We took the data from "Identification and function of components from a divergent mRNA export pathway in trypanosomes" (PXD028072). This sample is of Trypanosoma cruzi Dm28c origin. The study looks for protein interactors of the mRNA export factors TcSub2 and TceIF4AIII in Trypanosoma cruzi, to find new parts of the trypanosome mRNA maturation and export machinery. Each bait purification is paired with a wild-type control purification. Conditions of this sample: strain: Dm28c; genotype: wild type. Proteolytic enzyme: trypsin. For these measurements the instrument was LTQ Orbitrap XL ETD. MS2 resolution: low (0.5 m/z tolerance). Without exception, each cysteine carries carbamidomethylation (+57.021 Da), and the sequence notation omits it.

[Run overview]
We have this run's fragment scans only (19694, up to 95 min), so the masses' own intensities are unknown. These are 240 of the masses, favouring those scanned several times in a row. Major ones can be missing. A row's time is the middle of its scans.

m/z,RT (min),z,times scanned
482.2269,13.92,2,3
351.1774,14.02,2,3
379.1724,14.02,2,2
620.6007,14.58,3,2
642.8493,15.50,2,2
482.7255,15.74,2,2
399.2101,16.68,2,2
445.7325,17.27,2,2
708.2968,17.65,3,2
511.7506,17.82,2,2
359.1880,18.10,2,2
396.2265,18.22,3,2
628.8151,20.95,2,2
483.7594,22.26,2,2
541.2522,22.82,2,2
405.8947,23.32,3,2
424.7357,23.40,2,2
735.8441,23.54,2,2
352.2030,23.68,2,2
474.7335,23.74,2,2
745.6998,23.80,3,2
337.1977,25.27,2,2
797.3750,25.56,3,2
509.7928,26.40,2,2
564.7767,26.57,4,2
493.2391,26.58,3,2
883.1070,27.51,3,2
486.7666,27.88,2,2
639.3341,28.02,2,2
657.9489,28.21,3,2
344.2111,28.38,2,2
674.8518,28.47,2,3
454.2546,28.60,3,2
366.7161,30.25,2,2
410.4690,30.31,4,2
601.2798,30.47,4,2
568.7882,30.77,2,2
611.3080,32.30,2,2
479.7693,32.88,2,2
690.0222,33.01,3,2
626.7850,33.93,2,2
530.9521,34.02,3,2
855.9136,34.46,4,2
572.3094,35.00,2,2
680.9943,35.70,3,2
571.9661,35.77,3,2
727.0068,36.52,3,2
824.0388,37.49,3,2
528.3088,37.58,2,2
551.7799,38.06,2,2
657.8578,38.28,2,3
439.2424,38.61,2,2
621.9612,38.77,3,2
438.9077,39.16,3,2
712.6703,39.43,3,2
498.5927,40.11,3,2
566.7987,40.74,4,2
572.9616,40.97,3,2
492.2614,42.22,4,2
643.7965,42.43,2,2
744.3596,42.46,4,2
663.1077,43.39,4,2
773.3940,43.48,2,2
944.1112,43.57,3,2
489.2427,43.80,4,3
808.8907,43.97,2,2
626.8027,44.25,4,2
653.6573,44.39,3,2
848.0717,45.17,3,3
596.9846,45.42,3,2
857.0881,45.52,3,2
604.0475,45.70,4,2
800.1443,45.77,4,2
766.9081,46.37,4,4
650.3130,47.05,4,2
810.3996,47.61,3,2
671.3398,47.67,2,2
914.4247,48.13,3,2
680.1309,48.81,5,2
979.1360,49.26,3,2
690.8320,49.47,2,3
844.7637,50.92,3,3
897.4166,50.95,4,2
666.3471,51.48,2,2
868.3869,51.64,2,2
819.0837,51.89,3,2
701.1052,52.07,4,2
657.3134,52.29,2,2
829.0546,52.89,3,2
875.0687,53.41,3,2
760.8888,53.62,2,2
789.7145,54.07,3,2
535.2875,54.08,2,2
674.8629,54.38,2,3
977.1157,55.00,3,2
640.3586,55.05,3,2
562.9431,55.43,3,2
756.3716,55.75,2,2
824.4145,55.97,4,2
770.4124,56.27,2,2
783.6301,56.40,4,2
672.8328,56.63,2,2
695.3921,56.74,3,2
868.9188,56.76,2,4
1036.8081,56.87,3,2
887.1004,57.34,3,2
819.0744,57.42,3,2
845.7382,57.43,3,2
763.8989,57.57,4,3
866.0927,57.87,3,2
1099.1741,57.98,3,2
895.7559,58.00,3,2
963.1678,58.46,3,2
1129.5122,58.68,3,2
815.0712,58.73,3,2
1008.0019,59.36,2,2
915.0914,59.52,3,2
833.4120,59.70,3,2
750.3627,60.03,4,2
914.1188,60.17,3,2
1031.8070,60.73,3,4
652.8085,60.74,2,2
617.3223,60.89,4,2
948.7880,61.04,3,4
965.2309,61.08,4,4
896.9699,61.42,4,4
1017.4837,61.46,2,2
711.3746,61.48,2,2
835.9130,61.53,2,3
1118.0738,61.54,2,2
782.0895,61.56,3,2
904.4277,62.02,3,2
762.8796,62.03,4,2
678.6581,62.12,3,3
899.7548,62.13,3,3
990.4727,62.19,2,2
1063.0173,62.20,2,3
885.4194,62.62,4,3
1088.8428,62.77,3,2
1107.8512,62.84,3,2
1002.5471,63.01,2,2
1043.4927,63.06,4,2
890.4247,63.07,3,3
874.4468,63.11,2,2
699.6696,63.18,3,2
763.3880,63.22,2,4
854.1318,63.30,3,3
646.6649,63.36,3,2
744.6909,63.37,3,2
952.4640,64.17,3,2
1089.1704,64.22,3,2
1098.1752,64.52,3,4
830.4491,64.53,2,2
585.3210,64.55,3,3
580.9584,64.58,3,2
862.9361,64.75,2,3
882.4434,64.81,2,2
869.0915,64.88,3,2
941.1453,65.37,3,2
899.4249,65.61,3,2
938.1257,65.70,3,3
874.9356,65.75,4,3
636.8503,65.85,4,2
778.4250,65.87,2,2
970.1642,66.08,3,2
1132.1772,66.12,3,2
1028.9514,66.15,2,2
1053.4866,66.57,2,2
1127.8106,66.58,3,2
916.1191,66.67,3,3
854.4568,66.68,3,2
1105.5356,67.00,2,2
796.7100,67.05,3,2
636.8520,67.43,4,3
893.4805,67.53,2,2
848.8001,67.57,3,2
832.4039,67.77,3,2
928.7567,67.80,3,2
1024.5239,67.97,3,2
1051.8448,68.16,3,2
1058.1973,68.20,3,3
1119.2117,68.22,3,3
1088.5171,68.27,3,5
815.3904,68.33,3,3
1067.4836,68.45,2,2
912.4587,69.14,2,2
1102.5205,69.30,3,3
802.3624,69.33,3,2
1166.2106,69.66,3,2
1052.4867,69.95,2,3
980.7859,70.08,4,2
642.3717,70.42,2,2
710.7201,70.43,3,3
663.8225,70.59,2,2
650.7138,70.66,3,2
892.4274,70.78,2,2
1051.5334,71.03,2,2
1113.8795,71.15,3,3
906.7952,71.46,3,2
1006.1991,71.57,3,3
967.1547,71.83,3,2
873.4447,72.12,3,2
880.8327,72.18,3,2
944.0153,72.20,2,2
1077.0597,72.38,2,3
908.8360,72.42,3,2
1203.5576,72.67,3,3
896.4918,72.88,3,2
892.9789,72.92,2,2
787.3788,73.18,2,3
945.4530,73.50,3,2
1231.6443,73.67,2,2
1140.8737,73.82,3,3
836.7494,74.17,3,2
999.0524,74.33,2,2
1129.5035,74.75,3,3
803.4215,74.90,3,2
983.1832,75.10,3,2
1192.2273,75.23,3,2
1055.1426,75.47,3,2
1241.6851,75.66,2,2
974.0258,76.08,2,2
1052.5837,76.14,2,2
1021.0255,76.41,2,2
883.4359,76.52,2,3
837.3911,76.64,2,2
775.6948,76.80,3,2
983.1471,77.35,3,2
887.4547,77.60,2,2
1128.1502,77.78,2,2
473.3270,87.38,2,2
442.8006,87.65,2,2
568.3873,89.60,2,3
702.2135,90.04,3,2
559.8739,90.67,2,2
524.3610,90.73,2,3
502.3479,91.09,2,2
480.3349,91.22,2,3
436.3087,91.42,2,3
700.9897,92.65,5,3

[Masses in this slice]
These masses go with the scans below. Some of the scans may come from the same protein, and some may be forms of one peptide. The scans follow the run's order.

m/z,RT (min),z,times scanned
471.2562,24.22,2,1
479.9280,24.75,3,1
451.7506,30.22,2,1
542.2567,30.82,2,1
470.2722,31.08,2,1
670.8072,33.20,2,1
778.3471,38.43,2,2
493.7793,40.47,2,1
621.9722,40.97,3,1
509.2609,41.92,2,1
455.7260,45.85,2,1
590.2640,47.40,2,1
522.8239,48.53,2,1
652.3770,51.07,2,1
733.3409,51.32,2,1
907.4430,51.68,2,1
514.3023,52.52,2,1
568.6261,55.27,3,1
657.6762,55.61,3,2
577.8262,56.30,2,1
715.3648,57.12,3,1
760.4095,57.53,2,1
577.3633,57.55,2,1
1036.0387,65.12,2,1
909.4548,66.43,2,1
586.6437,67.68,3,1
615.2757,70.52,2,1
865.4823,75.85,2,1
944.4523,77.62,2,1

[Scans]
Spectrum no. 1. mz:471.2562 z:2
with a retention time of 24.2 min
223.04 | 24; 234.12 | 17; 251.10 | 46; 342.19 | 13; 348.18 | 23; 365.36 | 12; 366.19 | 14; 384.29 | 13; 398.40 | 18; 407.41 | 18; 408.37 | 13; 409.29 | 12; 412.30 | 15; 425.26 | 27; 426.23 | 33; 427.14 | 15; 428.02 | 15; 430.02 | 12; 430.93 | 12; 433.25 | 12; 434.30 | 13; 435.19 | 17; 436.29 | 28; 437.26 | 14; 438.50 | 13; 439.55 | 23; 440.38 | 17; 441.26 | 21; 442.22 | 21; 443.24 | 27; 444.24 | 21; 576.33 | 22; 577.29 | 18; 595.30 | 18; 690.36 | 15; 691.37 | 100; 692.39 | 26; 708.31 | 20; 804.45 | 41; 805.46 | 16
Call: HLDQTLSK (99%)
Source protein: Uncharacterized protein (C4B63_4g515, A0A2V2VY74)
Peaks accounted for: {"y2": 234.12, "b2": 251.10, "b3-H2O": 348.18, "b3": 366.19, "y5": 576.33, "b5": 595.30, "b6-H2O": 690.36, "y6": 691.37, "y6 iso1": 692.39, "b6": 708.31, "y7": 804.45, "y7 iso1": 805.46}

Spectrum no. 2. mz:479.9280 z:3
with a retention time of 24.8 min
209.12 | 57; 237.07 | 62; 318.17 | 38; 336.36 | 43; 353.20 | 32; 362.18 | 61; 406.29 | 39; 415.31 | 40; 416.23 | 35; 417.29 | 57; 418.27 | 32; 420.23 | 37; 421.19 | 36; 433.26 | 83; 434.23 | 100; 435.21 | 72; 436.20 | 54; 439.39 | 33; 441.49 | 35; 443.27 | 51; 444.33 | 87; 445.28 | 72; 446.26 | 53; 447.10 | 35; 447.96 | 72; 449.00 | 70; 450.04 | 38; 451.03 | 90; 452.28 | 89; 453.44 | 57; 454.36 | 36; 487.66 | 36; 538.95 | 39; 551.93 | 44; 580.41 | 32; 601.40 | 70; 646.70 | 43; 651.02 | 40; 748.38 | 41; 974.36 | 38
Call: HVVKPEGSLETNK (99%)
Source protein: Putative acyl-CoA dehydrogenase (C4B63_137g1, A0A2V2UP04)
Peaks accounted for: {"a2": 209.12, "b2": 237.07, "y3": 362.18, "y8^2+": 439.39, "y9^2+": 487.66, "b10^2+": 538.95, "y10^2+": 551.93, "y11^2+": 601.40, "b12^2+": 646.70, "y12^2+": 651.02, "y7": 748.38, "y9": 974.36}

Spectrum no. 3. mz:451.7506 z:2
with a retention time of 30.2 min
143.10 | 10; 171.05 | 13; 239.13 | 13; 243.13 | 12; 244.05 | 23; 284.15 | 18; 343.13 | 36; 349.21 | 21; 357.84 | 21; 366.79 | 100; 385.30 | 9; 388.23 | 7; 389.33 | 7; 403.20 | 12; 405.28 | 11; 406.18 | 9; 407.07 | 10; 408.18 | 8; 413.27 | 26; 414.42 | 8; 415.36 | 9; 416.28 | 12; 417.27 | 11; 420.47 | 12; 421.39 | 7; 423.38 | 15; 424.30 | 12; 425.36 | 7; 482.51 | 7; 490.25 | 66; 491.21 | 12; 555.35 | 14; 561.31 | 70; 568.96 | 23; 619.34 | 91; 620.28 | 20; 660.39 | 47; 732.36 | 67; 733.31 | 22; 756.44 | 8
Call: GLLESQQK (99%)
Source protein: Uncharacterized protein (C4B63_4g515, A0A2V2VY74)
Peaks accounted for: {"a2": 143.10, "b2": 171.05, "b3": 284.15, "y6^2+": 366.79, "y3": 403.20, "b4": 413.27, "b4 iso1": 414.42, "y7^2+": 423.38, "y4": 490.25, "y4 iso1": 491.21, "y5": 619.34, "y5 iso1": 620.28, "y6": 732.36, "y6 iso1": 733.31, "b7": 756.44}

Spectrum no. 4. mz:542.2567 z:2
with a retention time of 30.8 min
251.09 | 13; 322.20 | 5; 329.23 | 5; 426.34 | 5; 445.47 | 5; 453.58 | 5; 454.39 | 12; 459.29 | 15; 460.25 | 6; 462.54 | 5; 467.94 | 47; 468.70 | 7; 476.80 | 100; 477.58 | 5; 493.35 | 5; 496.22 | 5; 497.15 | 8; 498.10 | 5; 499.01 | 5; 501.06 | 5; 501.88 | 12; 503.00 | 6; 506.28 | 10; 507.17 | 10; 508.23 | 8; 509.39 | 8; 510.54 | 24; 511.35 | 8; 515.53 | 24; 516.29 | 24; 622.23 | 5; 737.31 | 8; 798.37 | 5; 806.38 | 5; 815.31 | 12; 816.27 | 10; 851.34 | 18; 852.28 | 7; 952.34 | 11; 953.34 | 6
Call: LHAADNDNTI (99%)
Source protein: Uncharacterized protein (C4B63_4g515, A0A2V2VY74)
Peaks accounted for: {"b2": 251.09, "b3": 322.20, "y3-H2O": 329.23, "b9-H2O^2+": 467.94, "b9^2+ or y9-H2O^2+": 476.80, "b6": 622.23, "b7": 737.31, "y8-H2O": 815.31, "b8": 851.34, "b8 iso1": 852.28, "b9": 952.34}

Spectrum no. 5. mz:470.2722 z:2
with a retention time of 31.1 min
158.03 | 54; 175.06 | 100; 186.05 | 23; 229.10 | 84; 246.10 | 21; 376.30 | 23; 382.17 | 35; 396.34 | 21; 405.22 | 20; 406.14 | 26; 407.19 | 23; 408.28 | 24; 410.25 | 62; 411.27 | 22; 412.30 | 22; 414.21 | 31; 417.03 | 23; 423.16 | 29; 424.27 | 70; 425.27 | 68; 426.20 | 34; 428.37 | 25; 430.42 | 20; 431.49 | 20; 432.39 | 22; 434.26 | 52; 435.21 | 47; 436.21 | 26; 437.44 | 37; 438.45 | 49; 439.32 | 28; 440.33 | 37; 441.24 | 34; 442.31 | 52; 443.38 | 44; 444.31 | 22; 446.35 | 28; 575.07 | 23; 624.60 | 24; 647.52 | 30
Call: unknown

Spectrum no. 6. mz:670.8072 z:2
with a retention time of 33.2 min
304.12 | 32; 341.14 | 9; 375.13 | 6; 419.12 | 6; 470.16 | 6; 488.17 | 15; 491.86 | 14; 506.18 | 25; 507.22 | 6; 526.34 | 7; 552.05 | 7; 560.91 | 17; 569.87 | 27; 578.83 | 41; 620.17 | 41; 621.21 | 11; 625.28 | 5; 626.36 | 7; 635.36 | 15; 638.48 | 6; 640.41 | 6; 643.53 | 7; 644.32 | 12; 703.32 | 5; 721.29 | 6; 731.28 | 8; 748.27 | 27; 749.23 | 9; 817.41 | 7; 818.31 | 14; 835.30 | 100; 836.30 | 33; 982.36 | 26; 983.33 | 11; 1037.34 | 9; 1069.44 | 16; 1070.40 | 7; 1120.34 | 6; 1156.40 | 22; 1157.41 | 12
Call: ALSSFSQNSDER (99%)
Source protein: Uncharacterized protein (C4B63_4g515, A0A2V2VY74)
Peaks accounted for: {"y2": 304.12, "b4-H2O": 341.14, "y6^2+": 375.13, "y3": 419.12, "b5-H2O or y4-H2O": 488.17, "y8^2+": 491.86, "y4 or b5": 506.18, "y9-H2O^2+": 526.34, "y10-H2O^2+": 569.87, "y10^2+": 578.83, "y5": 620.17, "y5 iso1": 621.21, "y11-H2O^2+": 626.36, "y11^2+": 635.36, "b7-H2O": 703.32, "b7": 721.29, "y6-NH3": 731.28, "y6": 748.27, "y6 iso1": 749.23, "b8-NH3 or y7-NH3": 818.31, "y7": 835.30, "y7 iso1": 836.30, "y8": 982.36, "y8 iso1": 983.33, "b10": 1037.34, "y9": 1069.44, "y9 iso1": 1070.40, "y10": 1156.40, "y10 iso1": 1157.41}

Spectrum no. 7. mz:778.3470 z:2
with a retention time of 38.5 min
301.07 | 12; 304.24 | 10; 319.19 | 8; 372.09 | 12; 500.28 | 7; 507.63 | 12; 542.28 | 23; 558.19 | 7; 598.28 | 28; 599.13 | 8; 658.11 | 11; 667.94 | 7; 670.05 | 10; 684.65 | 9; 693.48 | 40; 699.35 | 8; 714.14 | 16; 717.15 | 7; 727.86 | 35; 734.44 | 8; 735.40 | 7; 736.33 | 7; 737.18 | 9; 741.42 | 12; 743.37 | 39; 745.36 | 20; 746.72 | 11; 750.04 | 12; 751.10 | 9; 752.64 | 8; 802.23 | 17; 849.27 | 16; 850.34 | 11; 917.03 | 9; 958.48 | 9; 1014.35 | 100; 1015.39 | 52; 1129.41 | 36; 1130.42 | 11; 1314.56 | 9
Call: VAAGQDPDGFYQCK (99%)
Source protein: Putative acyl-CoA dehydrogenase (C4B63_137g1, A0A2V2UP04)
Peaks accounted for: {"y8^2+": 507.63, "b6": 542.28, "y4": 598.28, "y4 iso1": 599.13, "y12^2+": 693.48, "b8-H2O": 736.33, "y5": 745.36, "y6": 802.23, "b10": 958.48, "y8": 1014.35, "y8 iso1": 1015.39, "y9": 1129.41, "y9 iso1": 1130.42, "y11": 1314.56}

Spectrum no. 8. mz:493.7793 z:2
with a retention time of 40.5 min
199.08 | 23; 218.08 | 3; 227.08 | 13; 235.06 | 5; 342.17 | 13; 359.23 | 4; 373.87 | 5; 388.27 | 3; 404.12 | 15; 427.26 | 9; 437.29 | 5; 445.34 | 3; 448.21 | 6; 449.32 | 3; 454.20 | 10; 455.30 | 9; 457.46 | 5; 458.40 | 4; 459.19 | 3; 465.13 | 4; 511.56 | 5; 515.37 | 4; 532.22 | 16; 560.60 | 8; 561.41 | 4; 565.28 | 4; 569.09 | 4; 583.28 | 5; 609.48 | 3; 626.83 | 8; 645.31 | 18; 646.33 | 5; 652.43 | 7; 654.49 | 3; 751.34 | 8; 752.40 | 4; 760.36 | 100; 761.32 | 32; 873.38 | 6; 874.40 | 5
Call: LLDIQGEAK (99%)
Source protein: Putative acyl-CoA dehydrogenase (C4B63_137g1, A0A2V2UP04)
Peaks accounted for: {"a2": 199.08, "y2": 218.08, "b2": 227.08, "b3": 342.17, "y4": 404.12, "a4": 427.26, "y5": 532.22, "b5-H2O": 565.28, "b5": 583.28, "y6": 645.31, "y6 iso1": 646.33, "b7-H2O": 751.34, "y7": 760.36, "y7 iso1": 761.32, "y8": 873.38}

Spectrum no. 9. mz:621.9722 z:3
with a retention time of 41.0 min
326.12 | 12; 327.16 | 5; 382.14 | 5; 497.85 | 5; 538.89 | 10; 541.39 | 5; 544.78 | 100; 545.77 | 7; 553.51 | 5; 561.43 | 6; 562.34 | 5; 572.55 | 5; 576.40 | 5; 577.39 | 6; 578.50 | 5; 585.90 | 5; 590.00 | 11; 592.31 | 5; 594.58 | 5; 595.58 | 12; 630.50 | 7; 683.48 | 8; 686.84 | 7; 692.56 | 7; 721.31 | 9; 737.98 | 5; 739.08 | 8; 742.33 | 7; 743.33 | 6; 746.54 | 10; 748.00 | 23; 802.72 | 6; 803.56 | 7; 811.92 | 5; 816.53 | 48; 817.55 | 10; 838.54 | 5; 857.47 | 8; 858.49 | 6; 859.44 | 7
Call: TMHEDQQHDLQQLLK (99%)
Source protein: Uncharacterized protein (C4B63_4g515, A0A2V2VY74)
Peaks accounted for: {"y13^3+": 544.78, "y11^2+": 683.48, "y12-H2O^2+": 739.08, "b12^2+": 746.54, "y12^2+": 748.00, "y13^2+": 816.53, "y7": 857.47, "y7 iso1": 858.49, "b14^2+": 859.44}

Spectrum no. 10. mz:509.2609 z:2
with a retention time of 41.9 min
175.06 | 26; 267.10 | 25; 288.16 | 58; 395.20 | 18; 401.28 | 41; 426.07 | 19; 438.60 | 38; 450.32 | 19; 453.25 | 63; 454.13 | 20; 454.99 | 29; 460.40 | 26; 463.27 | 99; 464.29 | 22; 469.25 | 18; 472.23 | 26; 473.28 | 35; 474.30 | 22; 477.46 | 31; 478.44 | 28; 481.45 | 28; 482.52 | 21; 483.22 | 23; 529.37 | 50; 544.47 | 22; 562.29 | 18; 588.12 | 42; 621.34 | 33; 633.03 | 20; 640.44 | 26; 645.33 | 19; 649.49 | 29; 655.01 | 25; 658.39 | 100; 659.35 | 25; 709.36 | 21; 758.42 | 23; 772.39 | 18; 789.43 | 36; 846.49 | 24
Call: GNGMEQILR (99%)
Source protein: Putative acyl-CoA dehydrogenase (C4B63_137g1, A0A2V2UP04)
Peaks accounted for: {"y1": 175.06, "y2": 288.16, "y6^2+": 395.20, "y3": 401.28, "y4": 529.37, "y5": 658.39, "y5 iso1": 659.35, "y6-NH3": 772.39, "y6": 789.43, "y7": 846.49}

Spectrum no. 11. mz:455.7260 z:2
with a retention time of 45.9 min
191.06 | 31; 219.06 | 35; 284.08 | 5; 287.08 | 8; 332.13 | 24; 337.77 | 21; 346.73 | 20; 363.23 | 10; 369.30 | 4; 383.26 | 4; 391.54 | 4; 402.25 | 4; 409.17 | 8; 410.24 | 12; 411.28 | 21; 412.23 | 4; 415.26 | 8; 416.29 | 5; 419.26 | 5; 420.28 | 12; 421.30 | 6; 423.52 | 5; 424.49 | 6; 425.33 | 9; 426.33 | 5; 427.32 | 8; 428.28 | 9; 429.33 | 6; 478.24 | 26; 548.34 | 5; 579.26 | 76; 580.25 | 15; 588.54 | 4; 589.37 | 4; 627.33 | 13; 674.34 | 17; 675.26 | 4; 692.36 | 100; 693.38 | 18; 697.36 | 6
Call: AFLTDMGR (99%)
Source protein: Putative acyl-CoA dehydrogenase (C4B63_137g1, A0A2V2UP04)
Peaks accounted for: {"a2": 191.06, "b2": 219.06, "b3": 332.13, "y6-H2O^2+": 337.77, "y6^2+": 346.73, "y3": 363.23, "y7-H2O^2+": 411.28, "b4-H2O": 415.26, "y7^2+": 420.28, "y4": 478.24, "b5": 548.34, "y5": 579.26, "y5 iso1": 580.25, "y6-H2O": 674.34, "y6": 692.36, "y6 iso1": 693.38}

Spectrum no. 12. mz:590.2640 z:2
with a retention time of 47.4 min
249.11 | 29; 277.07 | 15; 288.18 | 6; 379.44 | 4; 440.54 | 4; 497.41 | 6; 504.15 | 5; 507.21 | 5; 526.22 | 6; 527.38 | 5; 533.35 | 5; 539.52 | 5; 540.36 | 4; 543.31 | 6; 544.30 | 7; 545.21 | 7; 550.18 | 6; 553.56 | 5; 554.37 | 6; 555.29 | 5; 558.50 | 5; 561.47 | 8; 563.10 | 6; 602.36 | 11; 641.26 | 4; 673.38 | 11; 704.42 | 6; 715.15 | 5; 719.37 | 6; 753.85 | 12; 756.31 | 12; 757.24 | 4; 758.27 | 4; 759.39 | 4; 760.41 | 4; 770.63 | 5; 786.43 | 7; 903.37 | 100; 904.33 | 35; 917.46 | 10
Call: YIFDDSEYK (99%)
Source protein: Putative retrotransposon hot spot (RHS) protein (C3747_279g39, A0A2V2VFZ8)
Peaks accounted for: {"a2": 249.11, "b2": 277.07, "y4": 526.22, "y5": 641.26, "y6": 756.31, "y6 iso1": 757.24, "y7": 903.37, "y7 iso1": 904.33}

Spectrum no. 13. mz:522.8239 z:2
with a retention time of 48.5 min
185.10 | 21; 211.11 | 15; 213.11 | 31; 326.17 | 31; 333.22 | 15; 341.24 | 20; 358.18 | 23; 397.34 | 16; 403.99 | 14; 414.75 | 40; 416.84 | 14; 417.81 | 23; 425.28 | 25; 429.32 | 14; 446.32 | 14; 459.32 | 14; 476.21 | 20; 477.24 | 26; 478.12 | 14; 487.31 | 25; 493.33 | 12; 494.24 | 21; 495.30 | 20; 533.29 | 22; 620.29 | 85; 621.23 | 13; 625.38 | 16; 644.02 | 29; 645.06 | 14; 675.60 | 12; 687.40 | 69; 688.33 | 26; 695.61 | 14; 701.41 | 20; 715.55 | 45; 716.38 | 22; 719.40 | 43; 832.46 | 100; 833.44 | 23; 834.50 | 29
Call: IVLVSSLASR (99%)
Source protein: 3-dehydrosphinganine reductase (TCDM_03694, V5B376)
Peaks accounted for: {"a2": 185.10, "b2": 213.11, "b3": 326.17, "y3": 333.22, "a4": 397.34, "y8^2+": 416.84, "b4": 425.28, "y4": 446.32, "b5-H2O": 494.24, "y5": 533.29, "y6": 620.29, "y6 iso1": 621.23, "y7-H2O": 701.41, "y7": 719.40, "y8": 832.46, "y8 iso1": 833.44}

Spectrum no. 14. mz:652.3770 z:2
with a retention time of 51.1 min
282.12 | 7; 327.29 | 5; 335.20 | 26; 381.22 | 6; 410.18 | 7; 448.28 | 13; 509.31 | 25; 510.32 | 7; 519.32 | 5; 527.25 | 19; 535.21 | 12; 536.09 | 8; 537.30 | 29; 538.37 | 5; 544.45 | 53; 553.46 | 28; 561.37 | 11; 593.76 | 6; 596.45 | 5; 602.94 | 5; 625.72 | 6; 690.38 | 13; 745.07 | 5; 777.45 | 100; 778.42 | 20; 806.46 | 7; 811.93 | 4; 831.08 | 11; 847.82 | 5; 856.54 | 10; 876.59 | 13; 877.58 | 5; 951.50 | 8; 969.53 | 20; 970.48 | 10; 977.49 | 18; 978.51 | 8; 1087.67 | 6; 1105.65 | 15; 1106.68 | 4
Call: VVQTVSELLSTK (99%)
Source protein: Uncharacterized protein (C4B63_4g515, A0A2V2VY74)
Peaks accounted for: {"b3": 327.29, "y3": 335.20, "b4-H2O": 410.18, "y4": 448.28, "b5-H2O": 509.31, "b5": 527.25, "y10-H2O^2+": 544.45, "y10^2+": 553.46, "y5": 561.37, "b6-H2O": 596.45, "y11^2+": 602.94, "y6": 690.38, "y7": 777.45, "y7 iso1": 778.42, "b8": 856.54, "y8": 876.59, "y8 iso1": 877.58, "b9-H2O": 951.50, "b9": 969.53, "b9 iso1": 970.48, "y9": 977.49, "y9 iso1": 978.51, "y10-H2O": 1087.67, "y10": 1105.65, "y10 iso1": 1106.68}

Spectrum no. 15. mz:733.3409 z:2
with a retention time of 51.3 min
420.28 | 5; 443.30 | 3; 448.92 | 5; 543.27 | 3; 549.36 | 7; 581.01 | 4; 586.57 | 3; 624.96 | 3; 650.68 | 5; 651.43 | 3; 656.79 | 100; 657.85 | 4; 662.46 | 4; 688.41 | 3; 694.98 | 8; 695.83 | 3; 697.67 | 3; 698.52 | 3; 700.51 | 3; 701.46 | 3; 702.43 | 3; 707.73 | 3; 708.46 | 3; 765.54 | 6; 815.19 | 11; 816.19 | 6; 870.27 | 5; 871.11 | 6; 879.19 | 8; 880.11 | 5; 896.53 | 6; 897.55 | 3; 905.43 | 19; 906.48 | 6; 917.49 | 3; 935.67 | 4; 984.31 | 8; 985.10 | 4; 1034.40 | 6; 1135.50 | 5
Call: GCLTEWGLEASSR (99%)
Source protein: Putative acyl-CoA dehydrogenase (C4B63_137g1, A0A2V2UP04)
Peaks accounted for: {"y4": 420.28, "b5-H2O": 543.27, "y5": 549.36, "y6": 662.46, "y7-H2O": 701.46, "y8": 905.43, "y8 iso1": 906.48, "b8": 917.49, "y9": 1034.40, "y10": 1135.50}

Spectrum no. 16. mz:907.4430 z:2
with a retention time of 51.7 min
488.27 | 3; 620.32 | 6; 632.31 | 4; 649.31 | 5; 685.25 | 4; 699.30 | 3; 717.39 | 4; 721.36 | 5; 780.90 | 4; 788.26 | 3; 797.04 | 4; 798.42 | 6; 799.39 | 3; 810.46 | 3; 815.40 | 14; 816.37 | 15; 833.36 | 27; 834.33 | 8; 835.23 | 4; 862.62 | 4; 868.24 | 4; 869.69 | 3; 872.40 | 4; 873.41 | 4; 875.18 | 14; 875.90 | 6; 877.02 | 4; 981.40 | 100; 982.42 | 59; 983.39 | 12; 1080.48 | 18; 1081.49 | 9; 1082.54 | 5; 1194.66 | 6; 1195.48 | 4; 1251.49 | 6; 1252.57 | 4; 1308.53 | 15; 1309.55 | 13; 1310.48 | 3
Call: AISSFGGNVPYTAEAMAK (99%)
Source protein: 3-dehydrosphinganine reductase (TCDM_03694, V5B376)
Peaks accounted for: {"b5-H2O": 488.27, "b8-NH3": 717.39, "y7": 721.36, "b9-H2O or y16^2+": 815.40, "b9-NH3": 816.37, "b9": 833.36, "b9 iso1": 834.33, "y9": 981.40, "y9 iso1": 982.42, "y10": 1080.48, "y10 iso1": 1081.49, "y12": 1251.49, "y12 iso1": 1252.57, "y13": 1308.53, "y13 iso1": 1309.55}

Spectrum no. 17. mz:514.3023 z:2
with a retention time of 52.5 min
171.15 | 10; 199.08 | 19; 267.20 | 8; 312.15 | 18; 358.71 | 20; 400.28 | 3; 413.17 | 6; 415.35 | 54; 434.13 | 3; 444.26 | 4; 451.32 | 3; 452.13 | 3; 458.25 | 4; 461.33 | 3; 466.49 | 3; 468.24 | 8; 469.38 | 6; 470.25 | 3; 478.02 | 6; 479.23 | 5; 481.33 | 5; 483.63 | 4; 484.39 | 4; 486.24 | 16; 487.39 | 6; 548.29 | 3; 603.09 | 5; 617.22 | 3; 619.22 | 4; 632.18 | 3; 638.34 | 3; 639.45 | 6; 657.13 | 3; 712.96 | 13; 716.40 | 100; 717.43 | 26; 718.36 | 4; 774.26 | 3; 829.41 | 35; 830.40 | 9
Call: VVLPAMLER (99%)
Source protein: 3-dehydrosphinganine reductase (TCDM_03694, V5B376)
Peaks accounted for: {"a2": 171.15, "b2": 199.08, "b3": 312.15, "y6^2+": 358.71, "y3-NH3": 400.28, "y7^2+": 415.35, "y4": 548.29, "y5": 619.22, "y6": 716.40, "y6 iso1": 717.43, "y7": 829.41, "y7 iso1": 830.40}

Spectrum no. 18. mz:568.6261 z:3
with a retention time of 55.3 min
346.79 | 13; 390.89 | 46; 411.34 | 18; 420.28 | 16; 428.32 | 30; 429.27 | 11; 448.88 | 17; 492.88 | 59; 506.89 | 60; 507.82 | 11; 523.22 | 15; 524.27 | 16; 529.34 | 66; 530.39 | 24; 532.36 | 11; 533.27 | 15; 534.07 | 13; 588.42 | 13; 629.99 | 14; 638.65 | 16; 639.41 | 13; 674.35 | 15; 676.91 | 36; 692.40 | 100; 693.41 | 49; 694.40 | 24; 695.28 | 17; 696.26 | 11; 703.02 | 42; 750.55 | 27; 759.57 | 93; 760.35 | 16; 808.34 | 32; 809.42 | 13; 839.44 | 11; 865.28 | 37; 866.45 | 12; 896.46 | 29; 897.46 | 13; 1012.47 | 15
Call: DALEHEIGFYTPIAK (99%)
Source protein: Putative acyl-CoA dehydrogenase (C4B63_137g1, A0A2V2UP04)
Peaks accounted for: {"y6^2+": 346.79, "y7-H2O^2+ or y4-NH3": 411.34, "y7^2+": 420.28, "y4": 428.32, "y8^2+": 448.88, "b9^2+": 506.89, "y5": 529.34, "y5 iso1": 530.39, "b10^2+": 588.42, "y11^2+ or b11^2+": 638.65, "y6-H2O": 674.35, "y6": 692.40, "y6 iso1": 693.41, "y12^2+": 703.02, "y13-H2O^2+": 750.55, "y13^2+": 759.57, "b7": 808.34, "b7 iso1": 809.42, "y7": 839.44, "b8": 865.28, "b8 iso1": 866.45, "y8": 896.46, "y8 iso1": 897.46, "b9": 1012.47}

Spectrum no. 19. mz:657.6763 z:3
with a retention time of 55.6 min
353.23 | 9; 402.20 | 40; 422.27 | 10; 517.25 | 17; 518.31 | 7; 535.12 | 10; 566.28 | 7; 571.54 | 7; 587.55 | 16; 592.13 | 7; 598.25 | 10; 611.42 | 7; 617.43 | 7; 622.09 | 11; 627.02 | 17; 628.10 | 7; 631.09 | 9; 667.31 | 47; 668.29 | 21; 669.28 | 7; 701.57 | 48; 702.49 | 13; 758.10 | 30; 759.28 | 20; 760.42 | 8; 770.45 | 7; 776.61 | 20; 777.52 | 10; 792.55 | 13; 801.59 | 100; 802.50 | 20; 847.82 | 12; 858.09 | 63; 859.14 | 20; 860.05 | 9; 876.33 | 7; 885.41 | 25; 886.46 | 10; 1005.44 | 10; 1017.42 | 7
Call: QQISLDLREELEDVQR (99%)
Source protein: Uncharacterized protein (C4B63_4g515, A0A2V2VY74)
Peaks accounted for: {"b3-NH3": 353.23, "y3": 402.20, "y4": 517.25, "y4 iso1": 518.31, "y9^2+": 587.55, "b6-H2O": 667.31, "y11^2+": 701.57, "y12^2+": 758.10, "a7": 770.45, "b13-H2O^2+": 776.61, "y13-H2O^2+": 792.55, "y13^2+": 801.59, "y14^2+": 858.09, "y8": 1017.42}

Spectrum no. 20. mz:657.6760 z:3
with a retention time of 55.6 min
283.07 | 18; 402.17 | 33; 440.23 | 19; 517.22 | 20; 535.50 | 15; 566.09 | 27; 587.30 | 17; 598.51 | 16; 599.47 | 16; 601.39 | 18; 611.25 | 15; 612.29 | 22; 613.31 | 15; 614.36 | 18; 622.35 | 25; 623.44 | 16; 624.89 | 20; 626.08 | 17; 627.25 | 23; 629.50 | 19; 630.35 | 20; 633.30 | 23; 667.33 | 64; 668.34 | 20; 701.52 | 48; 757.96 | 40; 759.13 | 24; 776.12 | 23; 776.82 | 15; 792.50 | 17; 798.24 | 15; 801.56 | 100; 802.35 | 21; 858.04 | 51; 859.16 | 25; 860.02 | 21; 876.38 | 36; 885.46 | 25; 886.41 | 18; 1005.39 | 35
Same precursor as scan 19 and at about the same time. Shared peaks include scan 19's y3, y4, y9^2+, y11^2+, y12^2+, y13^2+ and y14^2+.
Call: QQISLDLREELEDVQR (98%)
Source protein: Uncharacterized protein (C4B63_4g515, A0A2V2VY74)
Peaks accounted for: {"y3": 402.17, "b4-NH3": 440.23, "y4": 517.22, "y9^2+": 587.30, "b6-H2O": 667.33, "b6-H2O iso1": 668.34, "y11^2+": 701.52, "y12^2+": 757.96, "y13-H2O^2+": 792.50, "b7": 798.24, "y13^2+": 801.56, "y14^2+": 858.04}

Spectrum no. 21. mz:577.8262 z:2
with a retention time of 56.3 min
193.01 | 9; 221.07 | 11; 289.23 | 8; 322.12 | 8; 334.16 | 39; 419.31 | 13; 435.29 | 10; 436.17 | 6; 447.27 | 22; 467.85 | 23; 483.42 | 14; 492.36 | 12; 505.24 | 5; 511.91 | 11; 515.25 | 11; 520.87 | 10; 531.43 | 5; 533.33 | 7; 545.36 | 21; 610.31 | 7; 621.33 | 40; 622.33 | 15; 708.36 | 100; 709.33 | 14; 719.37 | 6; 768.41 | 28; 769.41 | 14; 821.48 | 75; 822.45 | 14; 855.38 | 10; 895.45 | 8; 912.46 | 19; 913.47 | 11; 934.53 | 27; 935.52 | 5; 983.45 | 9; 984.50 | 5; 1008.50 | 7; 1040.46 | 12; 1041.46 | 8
Call: GYIIYDVALK (99%)
Source protein: Putative retrotransposon hot spot (RHS) protein (C3747_279g39, A0A2V2VFZ8)
Peaks accounted for: {"a2": 193.01, "b2": 221.07, "b3": 334.16, "a4": 419.31, "b4": 447.27, "y8^2+": 467.85, "y5": 545.36, "b5": 610.31, "y6": 708.36, "y6 iso1": 709.33, "y7": 821.48, "y7 iso1": 822.45, "b8": 895.45, "y8": 934.53, "y8 iso1": 935.52, "b9": 1008.50}

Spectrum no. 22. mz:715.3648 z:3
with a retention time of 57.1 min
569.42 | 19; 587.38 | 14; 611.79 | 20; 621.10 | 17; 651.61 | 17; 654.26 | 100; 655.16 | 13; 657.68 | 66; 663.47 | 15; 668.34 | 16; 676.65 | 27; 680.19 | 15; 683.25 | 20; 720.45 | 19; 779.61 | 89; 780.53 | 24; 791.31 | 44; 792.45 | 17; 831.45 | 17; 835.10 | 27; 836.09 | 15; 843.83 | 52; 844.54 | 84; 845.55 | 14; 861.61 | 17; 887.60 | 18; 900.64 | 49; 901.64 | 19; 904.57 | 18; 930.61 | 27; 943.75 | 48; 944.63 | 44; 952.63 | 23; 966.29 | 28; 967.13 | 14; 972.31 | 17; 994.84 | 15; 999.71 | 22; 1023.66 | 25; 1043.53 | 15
Call: VGTSLEGVCHAELAFQNALK (90%)
Source protein: Putative acyl-CoA dehydrogenase (C4B63_137g1, A0A2V2UP04)
Peaks accounted for: {"b6-H2O": 569.42, "b6": 587.38, "b12^2+": 621.10, "y6": 720.45, "y14^2+": 779.61, "y7": 791.31, "y7 iso1": 792.45, "y15^2+": 843.83, "y16^2+": 900.64, "y8": 904.57, "y18^2+": 994.84, "b19^2+": 999.71}

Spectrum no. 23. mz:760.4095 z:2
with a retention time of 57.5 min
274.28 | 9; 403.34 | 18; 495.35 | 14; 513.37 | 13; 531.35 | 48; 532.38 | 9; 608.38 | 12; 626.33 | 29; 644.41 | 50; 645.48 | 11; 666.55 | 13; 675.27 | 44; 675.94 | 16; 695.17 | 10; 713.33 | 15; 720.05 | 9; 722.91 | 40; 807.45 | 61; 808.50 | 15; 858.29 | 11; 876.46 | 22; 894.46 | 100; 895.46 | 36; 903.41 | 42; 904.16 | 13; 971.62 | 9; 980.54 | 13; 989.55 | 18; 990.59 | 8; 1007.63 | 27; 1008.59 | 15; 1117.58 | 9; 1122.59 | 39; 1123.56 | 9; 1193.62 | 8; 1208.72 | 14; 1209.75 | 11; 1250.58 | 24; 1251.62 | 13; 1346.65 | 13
Call: GIVGADLSYIQEVR (99%)
Source protein: Putative ribosomal protein L24 (C3747_73g316c, A0A2V2XMT5)
Peaks accounted for: {"y2": 274.28, "y3": 403.34, "b6-H2O or y8-H2O^2+": 495.35, "b6": 513.37, "y4": 531.35, "y4 iso1": 532.38, "b7-H2O": 608.38, "b7": 626.33, "y5": 644.41, "y5 iso1": 645.48, "y12-H2O^2+": 666.55, "y12^2+": 675.27, "b8": 713.33, "y13-H2O^2+": 722.91, "y6": 807.45, "y6 iso1": 808.50, "b9": 876.46, "y7": 894.46, "y7 iso1": 895.46, "b10-H2O": 971.62, "b10": 989.55, "y8": 1007.63, "y8 iso1": 1008.59, "b11": 1117.58, "y9": 1122.59, "y9 iso1": 1123.56, "y10": 1193.62, "y11": 1250.58, "y11 iso1": 1251.62}

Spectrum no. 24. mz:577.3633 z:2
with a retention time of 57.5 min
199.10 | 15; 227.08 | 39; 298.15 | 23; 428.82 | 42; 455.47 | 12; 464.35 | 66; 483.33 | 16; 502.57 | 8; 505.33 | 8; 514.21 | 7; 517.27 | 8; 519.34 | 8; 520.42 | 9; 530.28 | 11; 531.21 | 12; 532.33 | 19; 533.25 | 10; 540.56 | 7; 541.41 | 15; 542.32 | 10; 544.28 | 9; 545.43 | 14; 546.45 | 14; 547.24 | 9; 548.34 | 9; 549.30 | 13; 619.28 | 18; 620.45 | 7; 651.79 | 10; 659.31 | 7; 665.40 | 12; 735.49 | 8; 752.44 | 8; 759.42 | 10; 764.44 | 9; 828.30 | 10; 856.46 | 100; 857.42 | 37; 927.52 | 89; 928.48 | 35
Call: ILAPTLEGLVK (99%)
Source protein: Condensin subunit 1 (TCDM_03162, V5DKS9)
Peaks accounted for: {"a2": 199.10, "b2": 227.08, "b3": 298.15, "y8^2+": 428.82, "y9^2+": 464.35, "y5": 545.43, "y7": 759.42, "y8": 856.46, "y8 iso1": 857.42, "y9": 927.52, "y9 iso1": 928.48}

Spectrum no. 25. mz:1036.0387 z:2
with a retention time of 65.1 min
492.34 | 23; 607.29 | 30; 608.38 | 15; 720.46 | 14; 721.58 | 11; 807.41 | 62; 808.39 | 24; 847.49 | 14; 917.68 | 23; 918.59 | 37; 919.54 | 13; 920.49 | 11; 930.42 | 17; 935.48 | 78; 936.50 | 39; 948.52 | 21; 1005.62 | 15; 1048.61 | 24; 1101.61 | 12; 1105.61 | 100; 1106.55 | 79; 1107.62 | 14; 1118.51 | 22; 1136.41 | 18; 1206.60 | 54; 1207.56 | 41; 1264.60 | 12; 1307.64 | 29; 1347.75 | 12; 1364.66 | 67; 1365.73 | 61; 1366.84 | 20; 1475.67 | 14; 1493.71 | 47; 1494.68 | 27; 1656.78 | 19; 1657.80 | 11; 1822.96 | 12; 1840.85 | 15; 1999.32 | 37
Call: ISTLYEGTTGIQSLDFIGR (99%)
Source protein: Putative acyl-CoA dehydrogenase (C4B63_137g1, A0A2V2UP04)
Peaks accounted for: {"y4": 492.34, "y5": 607.29, "y5 iso1": 608.38, "y6": 720.46, "y7": 807.41, "y7 iso1": 808.39, "b8-H2O": 847.49, "y8": 935.48, "y8 iso1": 936.50, "b9-H2O": 948.52, "y9": 1048.61, "y10": 1105.61, "y10 iso1": 1106.55, "b11-H2O": 1118.51, "b11": 1136.41, "y11": 1206.60, "y11 iso1": 1207.56, "b12": 1264.60, "y12": 1307.64, "y13-NH3": 1347.75, "y13": 1364.66, "y13 iso1": 1365.73, "y14-H2O": 1475.67, "y14": 1493.71, "y14 iso1": 1494.68, "y15": 1656.78, "y15 iso1": 1657.80, "b17-NH3": 1822.96}

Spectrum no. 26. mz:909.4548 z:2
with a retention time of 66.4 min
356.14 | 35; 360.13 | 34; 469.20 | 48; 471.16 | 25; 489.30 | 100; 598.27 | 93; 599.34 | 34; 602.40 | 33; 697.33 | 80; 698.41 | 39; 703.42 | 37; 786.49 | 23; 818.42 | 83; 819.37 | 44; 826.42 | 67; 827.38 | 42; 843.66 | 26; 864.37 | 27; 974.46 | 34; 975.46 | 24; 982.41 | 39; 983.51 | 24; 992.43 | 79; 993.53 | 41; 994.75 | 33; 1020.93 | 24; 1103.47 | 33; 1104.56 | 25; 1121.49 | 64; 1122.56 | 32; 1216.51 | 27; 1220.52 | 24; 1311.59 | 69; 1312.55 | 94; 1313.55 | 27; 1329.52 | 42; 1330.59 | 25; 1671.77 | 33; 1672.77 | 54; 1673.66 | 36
Call: none found

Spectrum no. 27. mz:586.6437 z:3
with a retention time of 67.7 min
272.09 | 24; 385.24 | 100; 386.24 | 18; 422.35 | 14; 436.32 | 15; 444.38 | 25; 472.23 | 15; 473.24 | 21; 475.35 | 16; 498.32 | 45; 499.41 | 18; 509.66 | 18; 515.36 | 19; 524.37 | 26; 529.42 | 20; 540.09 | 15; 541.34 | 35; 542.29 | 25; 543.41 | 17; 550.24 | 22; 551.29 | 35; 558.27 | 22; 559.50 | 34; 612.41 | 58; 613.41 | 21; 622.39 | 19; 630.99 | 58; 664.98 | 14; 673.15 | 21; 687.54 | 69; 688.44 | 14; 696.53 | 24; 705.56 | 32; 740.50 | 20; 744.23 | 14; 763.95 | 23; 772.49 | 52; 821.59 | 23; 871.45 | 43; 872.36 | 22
Call: VDLCHFVFQNILPR (99%)
Source protein: Putative acyl-CoA dehydrogenase (C4B63_137g1, A0A2V2UP04)
Peaks accounted for: {"y2": 272.09, "y3": 385.24, "y3 iso1": 386.24, "b7^2+": 436.32, "y7^2+": 444.38, "y4": 498.32, "y4 iso1": 499.41, "y5": 612.41, "y5 iso1": 613.41, "b10^2+": 630.99, "b11^2+": 687.54, "y6": 740.50, "y12^2+": 772.49, "b7": 871.45, "b7 iso1": 872.36}

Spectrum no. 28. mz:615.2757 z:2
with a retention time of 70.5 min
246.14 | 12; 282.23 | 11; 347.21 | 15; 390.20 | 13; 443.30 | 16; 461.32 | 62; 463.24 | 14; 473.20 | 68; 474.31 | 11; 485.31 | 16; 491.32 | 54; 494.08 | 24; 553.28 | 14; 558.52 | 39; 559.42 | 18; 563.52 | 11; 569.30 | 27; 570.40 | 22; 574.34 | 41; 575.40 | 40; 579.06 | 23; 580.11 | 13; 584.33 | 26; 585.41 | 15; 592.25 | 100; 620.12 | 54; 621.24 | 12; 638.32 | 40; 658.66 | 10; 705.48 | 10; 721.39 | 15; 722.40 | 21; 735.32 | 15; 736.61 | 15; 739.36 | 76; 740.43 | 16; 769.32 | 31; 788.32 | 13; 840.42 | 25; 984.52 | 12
Call: [-17.0265]-QMFTFMNTAR (99%)
Source protein: Putative acyl-CoA dehydrogenase (C4B63_137g1, A0A2V2UP04)
Peaks accounted for: {"y2": 246.14, "y3": 347.21, "b3": 390.20, "y4-H2O": 443.30, "y4": 461.32, "a4": 463.24, "b4-H2O": 473.20, "b4-H2O iso1": 474.31, "b4": 491.32, "y5": 592.25, "b5": 638.32, "y6-H2O": 721.39, "y6": 739.36, "y6 iso1": 740.43, "b6": 769.32, "y7": 840.42, "b8": 984.52}

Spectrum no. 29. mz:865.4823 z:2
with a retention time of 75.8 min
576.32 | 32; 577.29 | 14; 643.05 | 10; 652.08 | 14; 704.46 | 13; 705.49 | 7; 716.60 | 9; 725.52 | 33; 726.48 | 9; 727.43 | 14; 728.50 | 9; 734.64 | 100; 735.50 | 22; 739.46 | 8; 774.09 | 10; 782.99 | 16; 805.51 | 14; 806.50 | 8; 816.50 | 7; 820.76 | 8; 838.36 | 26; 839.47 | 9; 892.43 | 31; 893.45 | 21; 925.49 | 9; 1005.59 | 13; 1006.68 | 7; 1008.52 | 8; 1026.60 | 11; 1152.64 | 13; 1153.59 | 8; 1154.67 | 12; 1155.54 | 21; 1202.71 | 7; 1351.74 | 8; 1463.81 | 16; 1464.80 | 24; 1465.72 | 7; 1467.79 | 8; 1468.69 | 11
Call: YVPFAFLSTKPVLTF (99%)
Source protein: Putative ribosomal protein L24 (C3747_73g316c, A0A2V2XMT5)
Peaks accounted for: {"y5": 576.32, "y5 iso1": 577.29, "y6": 704.46, "y6 iso1": 705.49, "b6 or y13-H2O^2+": 725.52, "y13^2+": 734.64, "b14^2+": 782.99, "y7": 805.51, "y7 iso1": 806.50, "b7": 838.36, "b7 iso1": 839.47, "y8": 892.43, "y8 iso1": 893.45, "b8": 925.49, "y9": 1005.59, "y9 iso1": 1006.68, "b9-H2O": 1008.52, "b9": 1026.60, "y10": 1152.64, "y10 iso1": 1153.59, "b10": 1154.67, "b13": 1463.81, "y13": 1467.79}

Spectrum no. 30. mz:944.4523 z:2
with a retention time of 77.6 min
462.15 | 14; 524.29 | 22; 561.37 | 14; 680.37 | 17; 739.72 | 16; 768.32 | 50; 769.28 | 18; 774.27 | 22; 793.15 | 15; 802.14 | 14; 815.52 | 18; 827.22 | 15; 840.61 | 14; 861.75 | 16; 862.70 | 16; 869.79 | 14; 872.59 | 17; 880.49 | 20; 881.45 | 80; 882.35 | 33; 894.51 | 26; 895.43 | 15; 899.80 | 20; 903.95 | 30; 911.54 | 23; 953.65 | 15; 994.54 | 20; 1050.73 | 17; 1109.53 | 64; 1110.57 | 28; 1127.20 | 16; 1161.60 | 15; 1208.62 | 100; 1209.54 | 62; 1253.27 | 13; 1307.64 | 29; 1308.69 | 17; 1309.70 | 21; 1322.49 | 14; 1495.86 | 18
Call: YSAASSIVDILDEFSDR (99%)
Source protein: Putative retrotransposon hot spot (RHS) protein (C3747_279g39, A0A2V2VFZ8)
Peaks accounted for: {"b5-H2O": 462.15, "y4": 524.29, "b7": 680.37, "y6": 768.32, "y6 iso1": 769.28, "y7": 881.45, "y7 iso1": 882.35, "b9": 894.51, "b9 iso1": 895.43, "y8": 994.54, "y9": 1109.53, "y9 iso1": 1110.57, "y10": 1208.62, "y10 iso1": 1209.54, "y13": 1495.86}

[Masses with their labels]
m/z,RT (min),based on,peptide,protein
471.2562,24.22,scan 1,HLDQTLSK,Uncharacterized protein (A0A2V2VY74)
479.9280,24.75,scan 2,HVVKPEGSLETNK,Putative acyl-CoA dehydrogenase (A0A2V2UP04)
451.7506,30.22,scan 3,GLLESQQK,Uncharacterized protein (A0A2V2VY74)
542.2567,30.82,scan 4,LHAADNDNTI,Uncharacterized protein (A0A2V2VY74)
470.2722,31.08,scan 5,unassigned,-
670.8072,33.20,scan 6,ALSSFSQNSDER,Uncharacterized protein (A0A2V2VY74)
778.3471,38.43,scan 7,VAAGQDPDGFYQCK,Putative acyl-CoA dehydrogenase (A0A2V2UP04)
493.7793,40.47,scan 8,LLDIQGEAK,Putative acyl-CoA dehydrogenase (A0A2V2UP04)
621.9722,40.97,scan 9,TMHEDQQHDLQQLLK,Uncharacterized protein (A0A2V2VY74)
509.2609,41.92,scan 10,GNGMEQILR,Putative acyl-CoA dehydrogenase (A0A2V2UP04)
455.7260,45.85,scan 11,AFLTDMGR,Putative acyl-CoA dehydrogenase (A0A2V2UP04)
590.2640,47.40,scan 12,YIFDDSEYK,Putative retrotransposon hot spot (RHS) protein (A0A2V2VFZ8)
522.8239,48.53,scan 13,IVLVSSLASR,3-dehydrosphinganine reductase (V5B376)
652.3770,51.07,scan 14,VVQTVSELLSTK,Uncharacterized protein (A0A2V2VY74)
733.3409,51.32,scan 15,GCLTEWGLEASSR,Putative acyl-CoA dehydrogenase (A0A2V2UP04)
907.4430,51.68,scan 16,AISSFGGNVPYTAEAMAK,3-dehydrosphinganine reductase (V5B376)
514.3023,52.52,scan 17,VVLPAMLER,3-dehydrosphinganine reductase (V5B376)
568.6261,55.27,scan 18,DALEHEIGFYTPIAK,Putative acyl-CoA dehydrogenase (A0A2V2UP04)
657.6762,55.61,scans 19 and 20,QQISLDLREELEDVQR,Uncharacterized protein (A0A2V2VY74)
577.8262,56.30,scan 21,GYIIYDVALK,Putative retrotransposon hot spot (RHS) protein (A0A2V2VFZ8)
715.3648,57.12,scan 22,VGTSLEGVCHAELAFQNALK,Putative acyl-CoA dehydrogenase (A0A2V2UP04)
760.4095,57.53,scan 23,GIVGADLSYIQEVR,Putative ribosomal protein L24 (A0A2V2XMT5)
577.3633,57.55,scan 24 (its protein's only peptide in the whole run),ILAPTLEGLVK,Condensin subunit 1 (V5DKS9) (rests on one peptide)
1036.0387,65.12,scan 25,ISTLYEGTTGIQSLDFIGR,Putative acyl-CoA dehydrogenase (A0A2V2UP04)
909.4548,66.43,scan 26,unassigned,-
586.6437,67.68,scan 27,VDLCHFVFQNILPR,Putative acyl-CoA dehydrogenase (A0A2V2UP04)
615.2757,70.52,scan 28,[-17.0265]-QMFTFMNTAR,Putative acyl-CoA dehydrogenase (A0A2V2UP04)
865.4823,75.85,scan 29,YVPFAFLSTKPVLTF,Putative ribosomal protein L24 (A0A2V2XMT5)
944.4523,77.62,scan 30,YSAASSIVDILDEFSDR,Putative retrotransposon hot spot (RHS) protein (A0A2V2VFZ8)

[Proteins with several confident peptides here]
- Scans 1, 3, 4, 6, 9, 14, 19 and 20: 7 peptides of Uncharacterized protein (C4B63_4g515, A0A2V2VY74). These scans cover residues 629-644, 649-656, 660-674, 704-715, 718-725, 749-760 and 774-783 of its 783 residues.
- Scans 2, 7, 8, 10, 11, 15, 18, 22, 25, 27 and 28: 11 peptides of Putative acyl-CoA dehydrogenase (C4B63_137g1, A0A2V2UP04). These scans cover residues 259-271, 311-340, 386-402, 408-435, 448-456, 460-478 and 572-599 of its 624 residues.
- Scans 12, 21 and 30: 3 peptides of Putative retrotransposon hot spot (RHS) protein (C3747_279g39, A0A2V2VFZ8). These scans cover residues 513-529, 533-542 and 627-635 of its 920 residues.
- Scans 13, 16 and 17: 3 peptides of 3-dehydrosphinganine reductase (TCDM_03694, V5B376). These scans cover residues 161-169, 174-183 and 243-260 of its 339 residues.
- Scans 23 and 29: 2 peptides of Putative ribosomal protein L24 (C3747_73g316c, A0A2V2XMT5). These scans cover residues 21-35 and 85-98 of its 125 residues.